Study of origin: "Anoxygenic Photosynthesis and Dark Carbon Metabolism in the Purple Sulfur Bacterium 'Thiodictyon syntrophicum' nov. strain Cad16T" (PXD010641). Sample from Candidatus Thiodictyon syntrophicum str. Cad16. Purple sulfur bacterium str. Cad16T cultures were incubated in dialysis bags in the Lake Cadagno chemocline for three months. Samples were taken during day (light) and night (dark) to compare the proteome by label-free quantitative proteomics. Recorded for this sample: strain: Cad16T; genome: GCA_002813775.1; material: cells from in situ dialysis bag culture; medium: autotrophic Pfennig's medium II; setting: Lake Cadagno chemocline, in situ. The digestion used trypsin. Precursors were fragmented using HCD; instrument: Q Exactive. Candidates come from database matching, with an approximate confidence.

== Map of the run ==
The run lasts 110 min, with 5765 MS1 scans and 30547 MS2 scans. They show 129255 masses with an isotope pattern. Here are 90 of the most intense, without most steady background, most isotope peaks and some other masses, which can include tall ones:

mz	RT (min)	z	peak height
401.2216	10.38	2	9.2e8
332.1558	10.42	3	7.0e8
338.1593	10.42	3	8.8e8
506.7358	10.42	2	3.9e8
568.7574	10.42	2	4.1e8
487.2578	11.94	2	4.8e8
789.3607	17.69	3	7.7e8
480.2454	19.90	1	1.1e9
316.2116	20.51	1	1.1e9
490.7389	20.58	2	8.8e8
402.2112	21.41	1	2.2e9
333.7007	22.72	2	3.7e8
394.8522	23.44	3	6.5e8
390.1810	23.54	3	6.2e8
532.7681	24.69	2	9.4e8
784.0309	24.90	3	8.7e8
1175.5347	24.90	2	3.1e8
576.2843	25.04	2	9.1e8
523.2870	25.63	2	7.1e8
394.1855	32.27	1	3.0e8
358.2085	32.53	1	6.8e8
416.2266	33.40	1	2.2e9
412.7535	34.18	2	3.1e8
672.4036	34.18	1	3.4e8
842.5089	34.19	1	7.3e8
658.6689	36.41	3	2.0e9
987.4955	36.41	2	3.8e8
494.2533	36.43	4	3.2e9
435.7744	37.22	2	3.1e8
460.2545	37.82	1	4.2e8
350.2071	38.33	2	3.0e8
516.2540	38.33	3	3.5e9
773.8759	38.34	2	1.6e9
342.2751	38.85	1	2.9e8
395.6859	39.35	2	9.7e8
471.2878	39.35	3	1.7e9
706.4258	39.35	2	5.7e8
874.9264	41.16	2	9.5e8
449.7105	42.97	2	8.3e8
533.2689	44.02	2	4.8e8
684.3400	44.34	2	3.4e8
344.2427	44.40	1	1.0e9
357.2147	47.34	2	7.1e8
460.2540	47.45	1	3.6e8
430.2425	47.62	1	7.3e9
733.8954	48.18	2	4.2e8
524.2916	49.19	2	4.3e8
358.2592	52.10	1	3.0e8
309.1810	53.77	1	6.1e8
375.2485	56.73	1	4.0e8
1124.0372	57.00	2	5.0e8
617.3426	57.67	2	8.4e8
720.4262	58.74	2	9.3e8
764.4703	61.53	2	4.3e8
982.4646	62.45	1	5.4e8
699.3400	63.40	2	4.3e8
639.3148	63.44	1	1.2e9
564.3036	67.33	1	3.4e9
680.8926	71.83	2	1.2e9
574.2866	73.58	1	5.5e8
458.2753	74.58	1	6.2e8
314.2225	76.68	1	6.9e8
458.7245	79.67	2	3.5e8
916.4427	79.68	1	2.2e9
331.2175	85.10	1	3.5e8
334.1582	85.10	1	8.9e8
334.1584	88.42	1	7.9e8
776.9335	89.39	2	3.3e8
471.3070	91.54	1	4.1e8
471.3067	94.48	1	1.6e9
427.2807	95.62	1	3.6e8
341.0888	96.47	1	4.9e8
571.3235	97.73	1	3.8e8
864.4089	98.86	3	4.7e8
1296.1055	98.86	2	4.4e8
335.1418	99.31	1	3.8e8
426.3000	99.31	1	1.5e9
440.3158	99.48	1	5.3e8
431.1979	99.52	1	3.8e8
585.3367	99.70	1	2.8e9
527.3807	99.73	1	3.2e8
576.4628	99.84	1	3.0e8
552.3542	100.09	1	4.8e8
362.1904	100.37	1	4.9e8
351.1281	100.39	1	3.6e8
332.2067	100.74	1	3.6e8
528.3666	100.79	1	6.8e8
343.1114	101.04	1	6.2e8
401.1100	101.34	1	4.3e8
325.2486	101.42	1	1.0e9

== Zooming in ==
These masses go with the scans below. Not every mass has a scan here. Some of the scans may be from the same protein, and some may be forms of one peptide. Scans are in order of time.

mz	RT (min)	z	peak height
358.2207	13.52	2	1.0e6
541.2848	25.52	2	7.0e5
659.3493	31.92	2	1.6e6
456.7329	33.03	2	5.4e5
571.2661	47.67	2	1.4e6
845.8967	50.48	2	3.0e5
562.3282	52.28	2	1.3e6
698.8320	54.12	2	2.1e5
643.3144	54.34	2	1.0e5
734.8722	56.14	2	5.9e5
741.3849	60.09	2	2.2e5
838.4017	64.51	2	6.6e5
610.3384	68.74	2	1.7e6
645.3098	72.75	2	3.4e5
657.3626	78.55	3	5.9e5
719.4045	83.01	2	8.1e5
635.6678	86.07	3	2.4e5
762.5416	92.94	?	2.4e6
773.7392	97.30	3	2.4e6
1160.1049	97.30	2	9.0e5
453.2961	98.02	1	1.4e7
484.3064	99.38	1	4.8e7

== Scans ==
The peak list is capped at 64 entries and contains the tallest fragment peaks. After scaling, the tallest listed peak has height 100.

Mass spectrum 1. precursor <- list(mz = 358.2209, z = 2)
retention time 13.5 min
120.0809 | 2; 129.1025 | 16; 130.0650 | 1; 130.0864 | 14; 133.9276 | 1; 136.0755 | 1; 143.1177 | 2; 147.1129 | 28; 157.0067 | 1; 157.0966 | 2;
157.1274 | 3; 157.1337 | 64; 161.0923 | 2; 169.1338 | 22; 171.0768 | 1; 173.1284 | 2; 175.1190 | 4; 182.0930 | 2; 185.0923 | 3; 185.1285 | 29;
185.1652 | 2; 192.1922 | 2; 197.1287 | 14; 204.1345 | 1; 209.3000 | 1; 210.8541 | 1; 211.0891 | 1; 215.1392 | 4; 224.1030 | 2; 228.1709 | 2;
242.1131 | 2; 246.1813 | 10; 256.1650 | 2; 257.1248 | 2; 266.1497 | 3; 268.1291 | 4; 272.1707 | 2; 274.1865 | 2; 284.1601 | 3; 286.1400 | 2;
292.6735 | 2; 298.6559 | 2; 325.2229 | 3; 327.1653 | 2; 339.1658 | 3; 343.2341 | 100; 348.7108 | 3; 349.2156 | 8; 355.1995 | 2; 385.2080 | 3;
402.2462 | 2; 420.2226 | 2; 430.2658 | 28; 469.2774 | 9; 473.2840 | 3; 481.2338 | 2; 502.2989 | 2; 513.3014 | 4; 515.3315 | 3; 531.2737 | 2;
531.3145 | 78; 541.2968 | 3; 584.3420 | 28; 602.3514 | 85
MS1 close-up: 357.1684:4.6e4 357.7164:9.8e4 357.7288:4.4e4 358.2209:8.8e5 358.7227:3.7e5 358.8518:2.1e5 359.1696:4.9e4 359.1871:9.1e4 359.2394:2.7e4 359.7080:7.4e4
Candidate sequences:
- LATSPVK [99%]
Protein: Alpha/beta hydrolase (THSYN_18360, A0A2K8UAZ0, Candidatus Thiodictyon)
Annotated peaks: y1 +K at 147.1129; y2 +V at 246.1813; y3 +P at 343.2341; y4 +S at 430.2658; y5 +T at 531.3145; y6 +A at 602.3514; b2 +LA at 185.1285; y1-H2O at 129.1025; y1-NH3 at 130.0864; y2-H2O at 228.1709; y3-H2O at 325.2229; y5-H2O at 513.3014; y6-H2O at 584.3420; y6-H2O(2+) at 292.6735; b4-H2O at 355.1995; a2 at 157.1337; precursor-H2O(2+) at 349.2156; int SP-CO at 157.0966; int PV-CO at 169.1338; int SP at 185.0923; int PV at 197.1287; int SPV-H2O at 266.1497; int TSP-H2O at 268.1291; int SPV at 284.1601; int TSP at 286.1400; int TSPV at 385.2080

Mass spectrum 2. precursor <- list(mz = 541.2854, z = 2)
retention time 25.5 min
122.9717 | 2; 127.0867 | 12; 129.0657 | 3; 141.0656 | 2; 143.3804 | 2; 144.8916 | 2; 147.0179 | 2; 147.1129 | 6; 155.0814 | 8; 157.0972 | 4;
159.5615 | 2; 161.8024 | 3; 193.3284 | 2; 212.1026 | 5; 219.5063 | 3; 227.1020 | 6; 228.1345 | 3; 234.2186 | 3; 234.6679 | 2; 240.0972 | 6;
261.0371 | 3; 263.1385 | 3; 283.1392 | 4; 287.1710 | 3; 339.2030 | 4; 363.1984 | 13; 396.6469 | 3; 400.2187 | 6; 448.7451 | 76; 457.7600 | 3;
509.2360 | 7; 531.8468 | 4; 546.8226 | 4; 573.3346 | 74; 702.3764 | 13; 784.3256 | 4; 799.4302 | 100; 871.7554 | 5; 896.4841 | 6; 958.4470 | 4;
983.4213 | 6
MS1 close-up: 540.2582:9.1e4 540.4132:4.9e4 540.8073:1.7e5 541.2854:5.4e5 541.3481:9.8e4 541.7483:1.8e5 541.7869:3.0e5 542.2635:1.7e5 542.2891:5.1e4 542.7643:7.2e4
Candidate sequences:
- AGGPPEPISTR [99%]
Protein: Penicillin acylase family protein (THSYN_02650, A0A2K8U315, Candidatus Thiodictyon)
Annotated peaks: y3 +STR at 363.1984; y5 +PI at 573.3346; y5(2+) at 287.1710; y6 +E at 702.3764; y7 +P at 799.4302; y7(2+) at 400.2187; y8 +P at 896.4841; y8(2+) at 448.7451; b2 +AG at 129.0657; b4 +GP at 283.1392; b6 +PE at 509.2360; int GP-CO at 127.0867; int GP at 155.0814; int GGP at 212.1026; int PE at 227.1020

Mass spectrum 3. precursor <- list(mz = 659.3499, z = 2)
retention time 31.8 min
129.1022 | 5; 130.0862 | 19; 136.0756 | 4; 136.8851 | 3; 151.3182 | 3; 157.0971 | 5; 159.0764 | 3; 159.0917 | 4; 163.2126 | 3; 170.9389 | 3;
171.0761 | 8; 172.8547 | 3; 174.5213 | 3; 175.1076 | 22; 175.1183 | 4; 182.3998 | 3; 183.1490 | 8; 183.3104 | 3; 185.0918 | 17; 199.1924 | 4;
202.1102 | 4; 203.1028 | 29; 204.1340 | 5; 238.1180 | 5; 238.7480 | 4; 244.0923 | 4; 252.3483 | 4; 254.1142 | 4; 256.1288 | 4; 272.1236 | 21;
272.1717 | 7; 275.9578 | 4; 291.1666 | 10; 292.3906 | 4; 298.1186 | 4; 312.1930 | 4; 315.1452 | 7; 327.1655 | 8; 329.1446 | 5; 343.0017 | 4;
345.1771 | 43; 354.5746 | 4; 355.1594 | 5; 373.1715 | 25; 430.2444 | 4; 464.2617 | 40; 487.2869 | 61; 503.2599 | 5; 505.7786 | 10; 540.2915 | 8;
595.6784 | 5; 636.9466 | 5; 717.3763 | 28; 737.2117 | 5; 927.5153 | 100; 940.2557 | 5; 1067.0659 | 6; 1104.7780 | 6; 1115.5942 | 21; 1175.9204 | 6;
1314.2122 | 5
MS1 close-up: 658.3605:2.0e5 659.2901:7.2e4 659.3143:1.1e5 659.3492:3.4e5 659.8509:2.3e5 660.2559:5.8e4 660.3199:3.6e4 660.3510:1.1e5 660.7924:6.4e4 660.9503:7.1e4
Candidate sequences:
- TTSTPLTEPVSGK [99%]
Protein: Alpha/beta hydrolase (THSYN_18360, A0A2K8UAZ0, Candidatus Thiodictyon)
Annotated peaks: y2 +GK at 204.1340; y3 +S at 291.1666; y5 +PV at 487.2869; y7 +TE at 717.3763; y9 +PL at 927.5153; y9(2+) at 464.2617; y11 +ST at 1115.5942; b2 +TT at 203.1028; y1-H2O at 129.1022; y1-NH3 at 130.0862; y10-H2O(2+) at 505.7786; b2-H2O at 185.0918; b3-H2O at 272.1236; b4-H2O at 373.1715; a2 at 175.1076; int TPL at 312.1930

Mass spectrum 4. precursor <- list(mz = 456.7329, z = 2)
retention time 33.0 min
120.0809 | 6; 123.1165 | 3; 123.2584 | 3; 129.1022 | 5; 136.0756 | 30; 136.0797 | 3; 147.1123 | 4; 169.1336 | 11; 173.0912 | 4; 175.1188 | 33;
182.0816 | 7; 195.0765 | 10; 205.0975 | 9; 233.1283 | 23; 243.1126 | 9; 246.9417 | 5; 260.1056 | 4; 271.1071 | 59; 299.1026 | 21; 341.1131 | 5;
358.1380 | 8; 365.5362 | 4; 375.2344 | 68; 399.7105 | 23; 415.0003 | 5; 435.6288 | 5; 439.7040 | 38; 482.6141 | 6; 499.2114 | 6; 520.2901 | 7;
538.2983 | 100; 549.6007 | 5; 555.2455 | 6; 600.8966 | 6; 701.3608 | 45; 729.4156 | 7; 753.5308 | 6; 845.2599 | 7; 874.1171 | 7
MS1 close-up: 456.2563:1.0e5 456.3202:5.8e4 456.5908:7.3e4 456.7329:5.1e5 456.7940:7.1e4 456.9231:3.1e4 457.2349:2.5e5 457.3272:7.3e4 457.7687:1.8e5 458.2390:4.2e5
Candidate sequences:
- NPYYSLR [99%]
Protein: Fructose-1,6-bisphosphatase class 3 (fbp, A0A2K8U1U9, Candidatus Thiodictyon)
Annotated peaks: y1 +R at 175.1188; y3 +SL at 375.2344; y4 +Y at 538.2983; y5 +Y at 701.3608; y6(2+) +P at 399.7105; y4-H2O at 520.2901; b2-NH3 at 195.0765; b3-NH3 at 358.1380; imm. Y at 136.0756

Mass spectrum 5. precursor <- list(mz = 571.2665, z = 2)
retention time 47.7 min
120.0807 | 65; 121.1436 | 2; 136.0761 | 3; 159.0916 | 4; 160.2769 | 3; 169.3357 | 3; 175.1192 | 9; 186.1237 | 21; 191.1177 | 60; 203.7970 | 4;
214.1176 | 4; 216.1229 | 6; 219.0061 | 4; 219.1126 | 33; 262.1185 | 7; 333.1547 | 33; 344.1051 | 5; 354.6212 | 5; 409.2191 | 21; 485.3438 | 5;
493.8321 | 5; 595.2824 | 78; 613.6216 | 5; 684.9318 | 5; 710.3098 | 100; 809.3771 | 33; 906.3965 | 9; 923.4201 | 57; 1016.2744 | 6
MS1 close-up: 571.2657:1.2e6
Candidate sequences:
- AFNVDGESFR [99%]
Protein: Fructose-1,6-bisphosphatase class 3 (fbp, A0A2K8U1U9, Candidatus Thiodictyon)
Annotated peaks: y1 +R at 175.1192; y3 +SF at 409.2191; y5 +GE at 595.2824; y6 +D at 710.3098; y7 +V at 809.3771; y8 +N at 923.4201; b2 +AF at 219.1126; b3 +N at 333.1547; y8-NH3 at 906.3965; a2 at 191.1177; int NV-CO at 186.1237; int NV at 214.1176; int FN at 262.1185; imm. F at 120.0807

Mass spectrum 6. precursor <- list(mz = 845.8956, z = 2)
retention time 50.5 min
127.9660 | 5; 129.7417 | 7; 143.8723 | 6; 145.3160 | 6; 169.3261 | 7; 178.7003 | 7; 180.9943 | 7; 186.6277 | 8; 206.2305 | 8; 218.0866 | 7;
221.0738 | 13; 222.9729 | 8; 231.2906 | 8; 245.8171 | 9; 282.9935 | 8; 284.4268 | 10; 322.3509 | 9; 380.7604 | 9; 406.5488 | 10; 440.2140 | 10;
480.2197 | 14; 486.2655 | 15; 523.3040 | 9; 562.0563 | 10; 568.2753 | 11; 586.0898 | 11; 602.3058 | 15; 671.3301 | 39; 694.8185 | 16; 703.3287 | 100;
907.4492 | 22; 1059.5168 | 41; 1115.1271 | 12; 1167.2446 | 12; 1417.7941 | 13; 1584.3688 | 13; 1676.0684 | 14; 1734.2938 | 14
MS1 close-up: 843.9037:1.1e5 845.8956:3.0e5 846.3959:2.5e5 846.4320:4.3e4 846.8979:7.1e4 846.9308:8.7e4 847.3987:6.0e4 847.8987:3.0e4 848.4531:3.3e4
Candidate sequences:
- VADPGQSEGALWASM(+15.99)R [70%]
- another sequence or form [30%]
Protein: Alpha/beta hydrolase (THSYN_18360, A0A2K8UAZ0, Candidatus Thiodictyon), if the peptide is right
Annotated peaks: y4 at 480.2197; y8 at 907.4492; y13(2+) at 703.3287; b5 at 440.2140; b6 +Q at 568.2753; y5-CH4SO at 602.3058; y10-CH4SO at 1059.5168; y13-CH4SO(2+) at 671.3301; y13-NH3(2+) at 694.8185

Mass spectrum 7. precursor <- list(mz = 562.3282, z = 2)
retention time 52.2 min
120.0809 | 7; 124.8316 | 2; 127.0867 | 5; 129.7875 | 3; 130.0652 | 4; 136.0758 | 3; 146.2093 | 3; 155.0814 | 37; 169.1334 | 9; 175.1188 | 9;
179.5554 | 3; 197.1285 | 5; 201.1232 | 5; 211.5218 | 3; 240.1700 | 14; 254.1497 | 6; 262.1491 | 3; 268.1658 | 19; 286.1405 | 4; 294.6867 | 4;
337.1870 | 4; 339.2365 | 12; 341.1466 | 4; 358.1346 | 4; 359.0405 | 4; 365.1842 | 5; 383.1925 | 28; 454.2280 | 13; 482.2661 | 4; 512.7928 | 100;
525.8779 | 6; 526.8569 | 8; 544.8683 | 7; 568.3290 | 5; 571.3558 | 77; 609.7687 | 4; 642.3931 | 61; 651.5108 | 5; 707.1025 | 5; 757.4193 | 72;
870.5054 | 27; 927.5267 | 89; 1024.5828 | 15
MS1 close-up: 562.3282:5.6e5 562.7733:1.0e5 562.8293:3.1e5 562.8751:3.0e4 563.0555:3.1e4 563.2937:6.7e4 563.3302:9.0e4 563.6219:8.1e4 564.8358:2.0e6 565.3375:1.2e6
Candidate sequences:
- VPGLDAPVTVR [99%]
Protein: Penicillin acylase family protein (THSYN_02650, A0A2K8U315, Candidatus Thiodictyon)
Annotated peaks: y1 +R at 175.1188; y5 at 571.3558; y6 +A at 642.3931; y7 +D at 757.4193; y8 +L at 870.5054; y9 +G at 927.5267; y10 +P at 1024.5828; y10(2+) at 512.7928; b2 +VP at 197.1285; b3 +G at 254.1497; b5 +LD at 482.2661; a2 at 169.1334; int PG-CO at 127.0867; int PG at 155.0814; int VT at 201.1232; int PGL at 268.1658; int GLD at 286.1405; int PGLD at 383.1925; int PGLDA at 454.2280

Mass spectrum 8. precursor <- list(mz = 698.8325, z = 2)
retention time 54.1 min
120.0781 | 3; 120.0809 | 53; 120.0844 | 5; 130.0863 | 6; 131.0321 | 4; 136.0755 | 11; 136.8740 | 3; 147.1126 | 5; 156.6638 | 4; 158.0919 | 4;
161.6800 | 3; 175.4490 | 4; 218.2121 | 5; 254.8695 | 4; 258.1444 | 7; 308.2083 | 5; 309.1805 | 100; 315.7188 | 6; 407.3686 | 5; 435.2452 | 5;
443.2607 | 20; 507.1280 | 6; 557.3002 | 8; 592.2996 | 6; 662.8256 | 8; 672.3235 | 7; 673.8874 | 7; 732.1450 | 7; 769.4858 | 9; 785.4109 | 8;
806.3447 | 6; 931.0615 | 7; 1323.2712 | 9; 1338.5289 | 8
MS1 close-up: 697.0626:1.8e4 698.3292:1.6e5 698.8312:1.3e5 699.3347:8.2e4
Candidate sequences:
- QGYFDIDNPAQK at M+1 [90%]
Protein: Fructose-1,6-bisphosphatase class 3 (fbp, A0A2K8U1U9, Candidatus Thiodictyon)
Annotated peaks: y1 +K at 147.1126; y4 +PAQ at 443.2607; y5 +N at 557.3002; y6 +D at 672.3235; y7 +I at 785.4109; y1-NH3 at 130.0863; y2-NH3 at 258.1444; a2 at 158.0919; imm. F at 120.0809; imm. Y at 136.0755

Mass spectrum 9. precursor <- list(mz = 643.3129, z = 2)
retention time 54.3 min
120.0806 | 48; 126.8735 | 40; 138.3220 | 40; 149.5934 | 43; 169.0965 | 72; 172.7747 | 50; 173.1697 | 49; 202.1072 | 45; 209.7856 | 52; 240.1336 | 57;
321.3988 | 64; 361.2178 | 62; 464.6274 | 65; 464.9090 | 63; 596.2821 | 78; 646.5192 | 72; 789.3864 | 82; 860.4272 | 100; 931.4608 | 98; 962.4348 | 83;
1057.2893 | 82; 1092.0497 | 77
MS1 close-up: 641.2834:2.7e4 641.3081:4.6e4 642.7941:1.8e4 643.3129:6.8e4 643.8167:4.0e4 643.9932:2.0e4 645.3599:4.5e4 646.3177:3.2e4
Candidate sequences:
- AADPAAWDIAER [90%]
Protein: Penicillin acylase family protein (THSYN_02650, A0A2K8U315, Candidatus Thiodictyon)
Annotated peaks: y6 at 789.3864; y7 +A at 860.4272; y8 +A at 931.4608

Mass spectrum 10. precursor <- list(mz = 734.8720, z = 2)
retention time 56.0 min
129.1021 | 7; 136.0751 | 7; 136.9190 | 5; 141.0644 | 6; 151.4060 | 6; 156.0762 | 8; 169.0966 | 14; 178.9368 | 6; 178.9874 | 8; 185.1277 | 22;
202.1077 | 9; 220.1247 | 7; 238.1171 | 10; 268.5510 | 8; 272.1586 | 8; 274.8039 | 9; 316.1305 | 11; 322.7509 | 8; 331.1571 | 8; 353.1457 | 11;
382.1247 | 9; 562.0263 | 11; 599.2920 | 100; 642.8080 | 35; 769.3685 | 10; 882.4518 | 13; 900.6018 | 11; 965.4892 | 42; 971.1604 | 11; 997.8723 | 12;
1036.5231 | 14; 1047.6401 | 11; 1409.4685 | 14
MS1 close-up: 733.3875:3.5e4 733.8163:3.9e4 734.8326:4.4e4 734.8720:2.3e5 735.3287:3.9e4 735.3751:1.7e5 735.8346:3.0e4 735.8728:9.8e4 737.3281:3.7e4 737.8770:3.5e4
Candidate sequences:
- IASPAM(+15.99)IDLGYSSK [90%]
Protein: Alpha/beta hydrolase (THSYN_18360, A0A2K8UAZ0, Candidatus Thiodictyon)
Annotated peaks: y7 at 769.3685; y8 +I at 882.4518; y11(2+) +PAM(+15.99) at 599.2920; y12(2+) +S at 642.8080; b2 +IA at 185.1277; b3 +S at 272.1586; y1-H2O at 129.1021; y9-CH4SO at 965.4892; y10-CH4SO at 1036.5231; int PA at 169.0966; int PAM(+15.99) at 316.1305; imm. Y at 136.0751

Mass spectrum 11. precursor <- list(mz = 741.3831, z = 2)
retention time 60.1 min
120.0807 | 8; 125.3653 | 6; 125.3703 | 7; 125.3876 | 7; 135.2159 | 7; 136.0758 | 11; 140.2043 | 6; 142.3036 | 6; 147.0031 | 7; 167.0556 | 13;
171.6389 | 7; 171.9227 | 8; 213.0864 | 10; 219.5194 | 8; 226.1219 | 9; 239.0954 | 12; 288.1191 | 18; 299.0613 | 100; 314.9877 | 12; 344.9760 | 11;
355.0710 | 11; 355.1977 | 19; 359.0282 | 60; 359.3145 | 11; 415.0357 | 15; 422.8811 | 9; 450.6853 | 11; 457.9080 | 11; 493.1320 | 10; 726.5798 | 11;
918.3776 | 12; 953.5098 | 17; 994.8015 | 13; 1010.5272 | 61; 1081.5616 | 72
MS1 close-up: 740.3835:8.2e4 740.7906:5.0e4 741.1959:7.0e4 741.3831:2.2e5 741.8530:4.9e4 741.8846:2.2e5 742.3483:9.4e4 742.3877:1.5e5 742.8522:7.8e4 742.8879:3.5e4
Candidate sequences:
- ETGIAGYTLISNSR [90%]
Protein: Fructose-1,6-bisphosphatase class 3 (fbp, A0A2K8U1U9, Candidatus Thiodictyon)
Annotated peaks: y8 at 953.5098; y9 +G at 1010.5272; y10 +A at 1081.5616; b3 +ETG at 288.1191; b2-H2O at 213.0864; imm. Y at 136.0758

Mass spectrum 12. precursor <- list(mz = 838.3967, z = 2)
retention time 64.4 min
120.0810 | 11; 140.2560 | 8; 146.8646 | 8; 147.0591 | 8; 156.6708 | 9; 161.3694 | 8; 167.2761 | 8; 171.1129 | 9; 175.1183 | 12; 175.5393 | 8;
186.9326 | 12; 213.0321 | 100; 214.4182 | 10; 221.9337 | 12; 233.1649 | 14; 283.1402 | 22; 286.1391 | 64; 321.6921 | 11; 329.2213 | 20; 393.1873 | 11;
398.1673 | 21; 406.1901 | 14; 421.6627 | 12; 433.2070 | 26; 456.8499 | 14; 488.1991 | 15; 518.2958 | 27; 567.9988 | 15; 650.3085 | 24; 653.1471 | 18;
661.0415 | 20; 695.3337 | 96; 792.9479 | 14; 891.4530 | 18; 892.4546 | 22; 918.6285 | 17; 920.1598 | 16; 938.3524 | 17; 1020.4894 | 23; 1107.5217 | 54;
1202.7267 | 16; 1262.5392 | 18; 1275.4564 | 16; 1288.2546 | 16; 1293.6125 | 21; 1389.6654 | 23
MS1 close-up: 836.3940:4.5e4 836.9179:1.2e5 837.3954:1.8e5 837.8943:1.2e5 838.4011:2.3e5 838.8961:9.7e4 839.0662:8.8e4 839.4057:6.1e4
Candidate sequences:
- VADPGQSEGALWASMR at M+1 [90%]
Protein: Alpha/beta hydrolase (THSYN_18360, A0A2K8UAZ0, Candidatus Thiodictyon)
Annotated peaks: y1 +R at 175.1183; y3 +SM at 393.1873; y5 +WA at 650.3085; y8 +GAL at 891.4530; y9 +E at 1020.4894; y10 +S at 1107.5217; y13 +PGQ at 1389.6654; y13(2+) at 695.3337; b2 +VA at 171.1129; b3 +D at 286.1391; int PGQ at 283.1402; int DPGQ at 398.1673; y8 M+1 at 892.4546

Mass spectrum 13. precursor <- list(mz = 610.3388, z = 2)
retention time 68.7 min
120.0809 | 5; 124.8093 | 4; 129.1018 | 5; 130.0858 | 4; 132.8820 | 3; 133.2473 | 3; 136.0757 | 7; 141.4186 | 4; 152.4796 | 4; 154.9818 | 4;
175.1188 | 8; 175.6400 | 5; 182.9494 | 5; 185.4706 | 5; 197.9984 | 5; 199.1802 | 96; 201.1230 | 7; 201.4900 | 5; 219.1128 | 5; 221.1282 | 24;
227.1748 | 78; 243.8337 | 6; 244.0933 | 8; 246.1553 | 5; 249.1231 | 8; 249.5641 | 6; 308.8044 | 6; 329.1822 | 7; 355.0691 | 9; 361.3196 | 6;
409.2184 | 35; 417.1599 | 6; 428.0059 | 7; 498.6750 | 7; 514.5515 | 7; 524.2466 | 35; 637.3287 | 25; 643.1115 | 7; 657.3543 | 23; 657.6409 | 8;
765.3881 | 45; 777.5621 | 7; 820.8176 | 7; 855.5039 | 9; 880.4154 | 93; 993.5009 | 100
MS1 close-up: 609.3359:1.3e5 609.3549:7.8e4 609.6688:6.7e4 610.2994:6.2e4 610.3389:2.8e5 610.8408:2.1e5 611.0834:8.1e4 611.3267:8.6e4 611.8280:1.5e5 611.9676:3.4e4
Candidate sequences:
- LLLDQIDYAR [99%]
Protein: Fructose-1,6-bisphosphatase class 3 (fbp, A0A2K8U1U9, Candidatus Thiodictyon)
Annotated peaks: y1 +R at 175.1188; y2 +A at 246.1553; y3 +Y at 409.2184; y4 +D at 524.2466; y5 +I at 637.3287; y6 +Q at 765.3881; y7 +D at 880.4154; y8 +L at 993.5009; b2 +LL at 227.1748; a2 at 199.1802; int DQ at 244.0933; imm. Y at 136.0757

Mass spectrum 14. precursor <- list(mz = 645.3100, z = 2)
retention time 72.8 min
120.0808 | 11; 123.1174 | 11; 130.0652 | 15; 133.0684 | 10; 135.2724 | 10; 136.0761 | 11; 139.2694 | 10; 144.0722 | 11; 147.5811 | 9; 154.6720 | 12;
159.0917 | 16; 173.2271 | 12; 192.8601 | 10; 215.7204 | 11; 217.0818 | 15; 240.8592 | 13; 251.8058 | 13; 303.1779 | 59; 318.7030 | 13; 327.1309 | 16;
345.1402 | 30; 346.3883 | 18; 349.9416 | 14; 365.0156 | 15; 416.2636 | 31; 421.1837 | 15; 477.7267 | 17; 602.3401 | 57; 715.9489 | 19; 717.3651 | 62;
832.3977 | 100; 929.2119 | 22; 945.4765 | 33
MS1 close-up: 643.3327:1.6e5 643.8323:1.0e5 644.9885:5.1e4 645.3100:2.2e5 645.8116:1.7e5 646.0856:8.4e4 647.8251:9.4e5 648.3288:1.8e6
Candidate sequences:
- TDQLDDWLAGR [99%]
Protein: Penicillin acylase family protein (THSYN_02650, A0A2K8U315, Candidatus Thiodictyon)
Annotated peaks: y3 +AGR at 303.1779; y4 +L at 416.2636; y5 +W at 602.3401; y6 +D at 717.3651; y7 +D at 832.3977; y8 +L at 945.4765; b2 +TD at 217.0818; b3 +Q at 345.1402; b3-H2O at 327.1309; imm. W at 159.0917

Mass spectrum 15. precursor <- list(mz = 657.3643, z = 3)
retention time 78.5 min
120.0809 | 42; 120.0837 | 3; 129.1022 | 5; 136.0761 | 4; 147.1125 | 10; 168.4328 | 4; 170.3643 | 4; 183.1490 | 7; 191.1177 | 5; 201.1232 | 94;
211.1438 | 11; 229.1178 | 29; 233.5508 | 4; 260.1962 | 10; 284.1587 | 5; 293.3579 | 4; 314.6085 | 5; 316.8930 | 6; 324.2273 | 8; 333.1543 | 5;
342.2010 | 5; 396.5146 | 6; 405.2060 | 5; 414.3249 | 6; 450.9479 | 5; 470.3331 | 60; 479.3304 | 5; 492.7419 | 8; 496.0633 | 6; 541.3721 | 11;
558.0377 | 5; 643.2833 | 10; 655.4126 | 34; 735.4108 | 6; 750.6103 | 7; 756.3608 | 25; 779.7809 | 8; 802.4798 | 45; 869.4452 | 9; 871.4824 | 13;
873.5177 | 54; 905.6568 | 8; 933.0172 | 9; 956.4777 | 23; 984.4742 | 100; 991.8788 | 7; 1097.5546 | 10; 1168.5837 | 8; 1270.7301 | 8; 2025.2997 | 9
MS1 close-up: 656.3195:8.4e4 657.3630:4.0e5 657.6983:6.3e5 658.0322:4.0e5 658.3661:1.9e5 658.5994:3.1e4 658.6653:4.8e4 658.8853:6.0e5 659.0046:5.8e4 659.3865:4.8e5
Candidate sequences:
- DILNRENEIAFNAPLLK [99%]
Protein: Alpha/beta hydrolase (THSYN_18360, A0A2K8UAZ0, Candidatus Thiodictyon)
Annotated peaks: y1 +K at 147.1125; y2 +L at 260.1962; y4 +PL at 470.3331; y5 +A at 541.3721; y6 +N at 655.4126; y7 +F at 802.4798; y8 +A at 873.5177; y15(2+) at 871.4824; b2 +DI at 229.1178; b3 +L at 342.2010; b8 at 984.4742; b8(2+) at 492.7419; b9 +I at 1097.5546; b10 +A at 1168.5837; y1-H2O at 129.1022; a2 at 201.1232; a8 at 956.4777; int PL-CO at 183.1490; int PL at 211.1438; int PLL at 324.2273; int AFN at 333.1543; imm. F at 120.0809

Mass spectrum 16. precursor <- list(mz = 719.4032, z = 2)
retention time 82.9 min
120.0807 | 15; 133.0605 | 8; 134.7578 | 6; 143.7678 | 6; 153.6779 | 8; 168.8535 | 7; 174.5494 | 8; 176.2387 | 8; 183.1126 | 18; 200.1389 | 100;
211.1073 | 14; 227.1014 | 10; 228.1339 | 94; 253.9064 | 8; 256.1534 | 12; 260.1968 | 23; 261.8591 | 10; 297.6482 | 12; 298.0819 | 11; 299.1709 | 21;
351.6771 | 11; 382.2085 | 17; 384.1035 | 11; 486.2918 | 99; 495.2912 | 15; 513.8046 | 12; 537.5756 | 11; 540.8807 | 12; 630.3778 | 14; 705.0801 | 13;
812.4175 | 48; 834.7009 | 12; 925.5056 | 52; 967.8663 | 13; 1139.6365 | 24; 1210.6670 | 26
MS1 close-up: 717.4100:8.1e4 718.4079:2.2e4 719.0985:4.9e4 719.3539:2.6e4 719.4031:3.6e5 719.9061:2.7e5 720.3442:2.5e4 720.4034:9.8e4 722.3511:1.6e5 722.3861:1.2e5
Candidate sequences:
- NLATLIYYPELK [99%]
Protein: Fructose-1,6-bisphosphatase class 3 (fbp, A0A2K8U1U9, Candidatus Thiodictyon)
Annotated peaks: y2 +LK at 260.1968; y4 +PE at 486.2918; y6 +YY at 812.4175; y7 +I at 925.5056; y9 +TL at 1139.6365; y10 +A at 1210.6670; b2 +NL at 228.1339; b3 +A at 299.1709; b2-NH3 at 211.1073; b4-H2O at 382.2085; b5-H2O at 495.2912; a2 at 200.1389; int PE at 227.1014

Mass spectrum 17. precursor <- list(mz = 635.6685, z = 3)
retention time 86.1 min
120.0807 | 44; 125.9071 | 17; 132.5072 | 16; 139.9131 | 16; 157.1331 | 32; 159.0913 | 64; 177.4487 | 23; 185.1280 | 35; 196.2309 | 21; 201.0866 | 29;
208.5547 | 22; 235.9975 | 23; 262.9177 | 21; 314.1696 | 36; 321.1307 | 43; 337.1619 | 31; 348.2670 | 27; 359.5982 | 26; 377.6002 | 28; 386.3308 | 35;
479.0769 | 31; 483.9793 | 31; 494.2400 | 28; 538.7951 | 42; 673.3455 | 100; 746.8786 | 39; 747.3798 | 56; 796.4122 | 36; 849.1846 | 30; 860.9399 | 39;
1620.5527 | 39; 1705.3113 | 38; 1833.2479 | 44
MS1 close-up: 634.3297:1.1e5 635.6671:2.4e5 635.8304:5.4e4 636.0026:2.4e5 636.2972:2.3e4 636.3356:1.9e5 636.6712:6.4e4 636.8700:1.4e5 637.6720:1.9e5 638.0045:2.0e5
Candidate sequences:
- LAEVFGPDALDADRLFR [90%]
Protein: Penicillin acylase family protein (THSYN_02650, A0A2K8U315, Candidatus Thiodictyon)
Annotated peaks: y9(2+) at 538.7951; y12(2+) +GPD at 673.3455; y13(2+) +F at 746.8786; y14(2+) +V at 796.4122; y15(2+) +E at 860.9399; b2 +LA at 185.1280; b3 +E at 314.1696; a2 at 157.1331; imm. F at 120.0807; y13(2+) M+1 at 747.3798

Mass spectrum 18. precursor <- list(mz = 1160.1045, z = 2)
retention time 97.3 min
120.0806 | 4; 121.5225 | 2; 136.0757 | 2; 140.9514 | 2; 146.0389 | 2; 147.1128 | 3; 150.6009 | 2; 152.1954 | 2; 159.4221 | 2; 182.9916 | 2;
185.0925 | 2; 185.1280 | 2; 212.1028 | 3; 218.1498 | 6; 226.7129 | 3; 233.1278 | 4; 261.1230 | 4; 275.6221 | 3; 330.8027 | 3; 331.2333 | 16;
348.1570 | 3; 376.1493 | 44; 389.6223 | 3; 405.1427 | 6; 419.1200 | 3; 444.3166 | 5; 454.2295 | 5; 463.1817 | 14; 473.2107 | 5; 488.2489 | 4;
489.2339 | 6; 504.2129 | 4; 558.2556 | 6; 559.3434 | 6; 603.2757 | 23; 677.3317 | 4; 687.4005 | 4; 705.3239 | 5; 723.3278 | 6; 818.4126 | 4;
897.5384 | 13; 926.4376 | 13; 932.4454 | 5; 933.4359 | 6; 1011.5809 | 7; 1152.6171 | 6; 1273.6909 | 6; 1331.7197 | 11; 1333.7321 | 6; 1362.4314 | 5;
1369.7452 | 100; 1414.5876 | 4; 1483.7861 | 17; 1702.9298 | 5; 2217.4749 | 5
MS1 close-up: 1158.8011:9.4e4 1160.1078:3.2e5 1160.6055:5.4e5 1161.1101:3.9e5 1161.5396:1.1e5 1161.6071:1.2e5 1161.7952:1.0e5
Candidate sequences:
- LFSPYDLNPGGFNPLQDILAK [99%]
Protein: Alpha/beta hydrolase (THSYN_18360, A0A2K8UAZ0, Candidatus Thiodictyon)
Annotated peaks: y1 +K at 147.1128; y2 +A at 218.1498; y3 +L at 331.2333; y4 +I at 444.3166; y5 +D at 559.3434; y6 +Q at 687.4005; y8 +PL at 897.5384; y9 +N at 1011.5809; y13 at 1369.7452; y14 +N at 1483.7861; b6 at 723.3278; b6-H2O at 705.3239; b7-H2O at 818.4126; b8-H2O at 932.4454; b8-NH3 at 933.4359; int SP at 185.0925; int LA at 185.1280; int NP at 212.1028; int PY-CO at 233.1278; int PY at 261.1230; int SPY at 348.1570; int PYD at 376.1493; int PLQD at 454.2295; int SPYD at 463.1817; int PGGFN at 473.2107; int PYDL at 489.2339; int PYDLN at 603.2757; imm. F at 120.0806; imm. Y at 136.0757

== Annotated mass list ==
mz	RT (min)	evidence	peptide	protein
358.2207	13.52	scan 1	LATSPVK	Alpha/beta hydrolase (A0A2K8UAZ0)
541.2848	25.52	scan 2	AGGPPEPISTR	Penicillin acylase family protein (A0A2K8U315)
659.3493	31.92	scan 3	TTSTPLTEPVSGK	Alpha/beta hydrolase (A0A2K8UAZ0)
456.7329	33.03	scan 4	NPYYSLR	fbp
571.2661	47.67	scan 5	AFNVDGESFR	fbp
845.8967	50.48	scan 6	VADPGQSEGALWASM(+15.99)R (uncertain)	Alpha/beta hydrolase (A0A2K8UAZ0), if the peptide is right
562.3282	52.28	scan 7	VPGLDAPVTVR	Penicillin acylase family protein (A0A2K8U315)
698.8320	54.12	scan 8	QGYFDIDNPAQK at M+1	fbp
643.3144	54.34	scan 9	AADPAAWDIAER	Penicillin acylase family protein (A0A2K8U315)
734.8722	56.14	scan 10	IASPAM(+15.99)IDLGYSSK	Alpha/beta hydrolase (A0A2K8UAZ0)
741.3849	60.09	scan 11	ETGIAGYTLISNSR	fbp
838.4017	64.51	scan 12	VADPGQSEGALWASMR at M+1	Alpha/beta hydrolase (A0A2K8UAZ0)
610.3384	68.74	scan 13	LLLDQIDYAR	fbp
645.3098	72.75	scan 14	TDQLDDWLAGR	Penicillin acylase family protein (A0A2K8U315)
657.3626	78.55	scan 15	DILNRENEIAFNAPLLK	Alpha/beta hydrolase (A0A2K8UAZ0)
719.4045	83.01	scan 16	NLATLIYYPELK	fbp
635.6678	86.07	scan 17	LAEVFGPDALDADRLFR	Penicillin acylase family protein (A0A2K8U315)
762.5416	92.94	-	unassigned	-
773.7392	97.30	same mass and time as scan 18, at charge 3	LFSPYDLNPGGFNPLQDILAK	Alpha/beta hydrolase (A0A2K8UAZ0)
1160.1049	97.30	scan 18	LFSPYDLNPGGFNPLQDILAK	Alpha/beta hydrolase (A0A2K8UAZ0)
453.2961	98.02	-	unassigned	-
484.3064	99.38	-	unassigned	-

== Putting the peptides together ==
- Scans 1, 3, 10, 12, 15 and 18: 6 peptides of Alpha/beta hydrolase (THSYN_18360, A0A2K8UAZ0, Candidatus Thiodictyon). These scans cover residues 2-14, 127-147, 154-160, 248-264, 275-290 and 294-307 of its 352 residues. Scan 6 may belong here too.
- Scans 2, 7, 9, 14 and 17: 5 peptides of Penicillin acylase family protein (THSYN_02650, A0A2K8U315, Candidatus Thiodictyon). These scans cover residues 41-51, 95-111, 353-363, 584-595 and 783-793 of its 818 residues.
- Scans 4, 5, 8, 11, 13 and 16: 6 peptides of Fructose-1,6-bisphosphatase class 3 (fbp, A0A2K8U1U9, Candidatus Thiodictyon). These scans cover residues 87-98, 337-346, 432-441, 455-466, 509-515 and 573-586 of its 659 residues.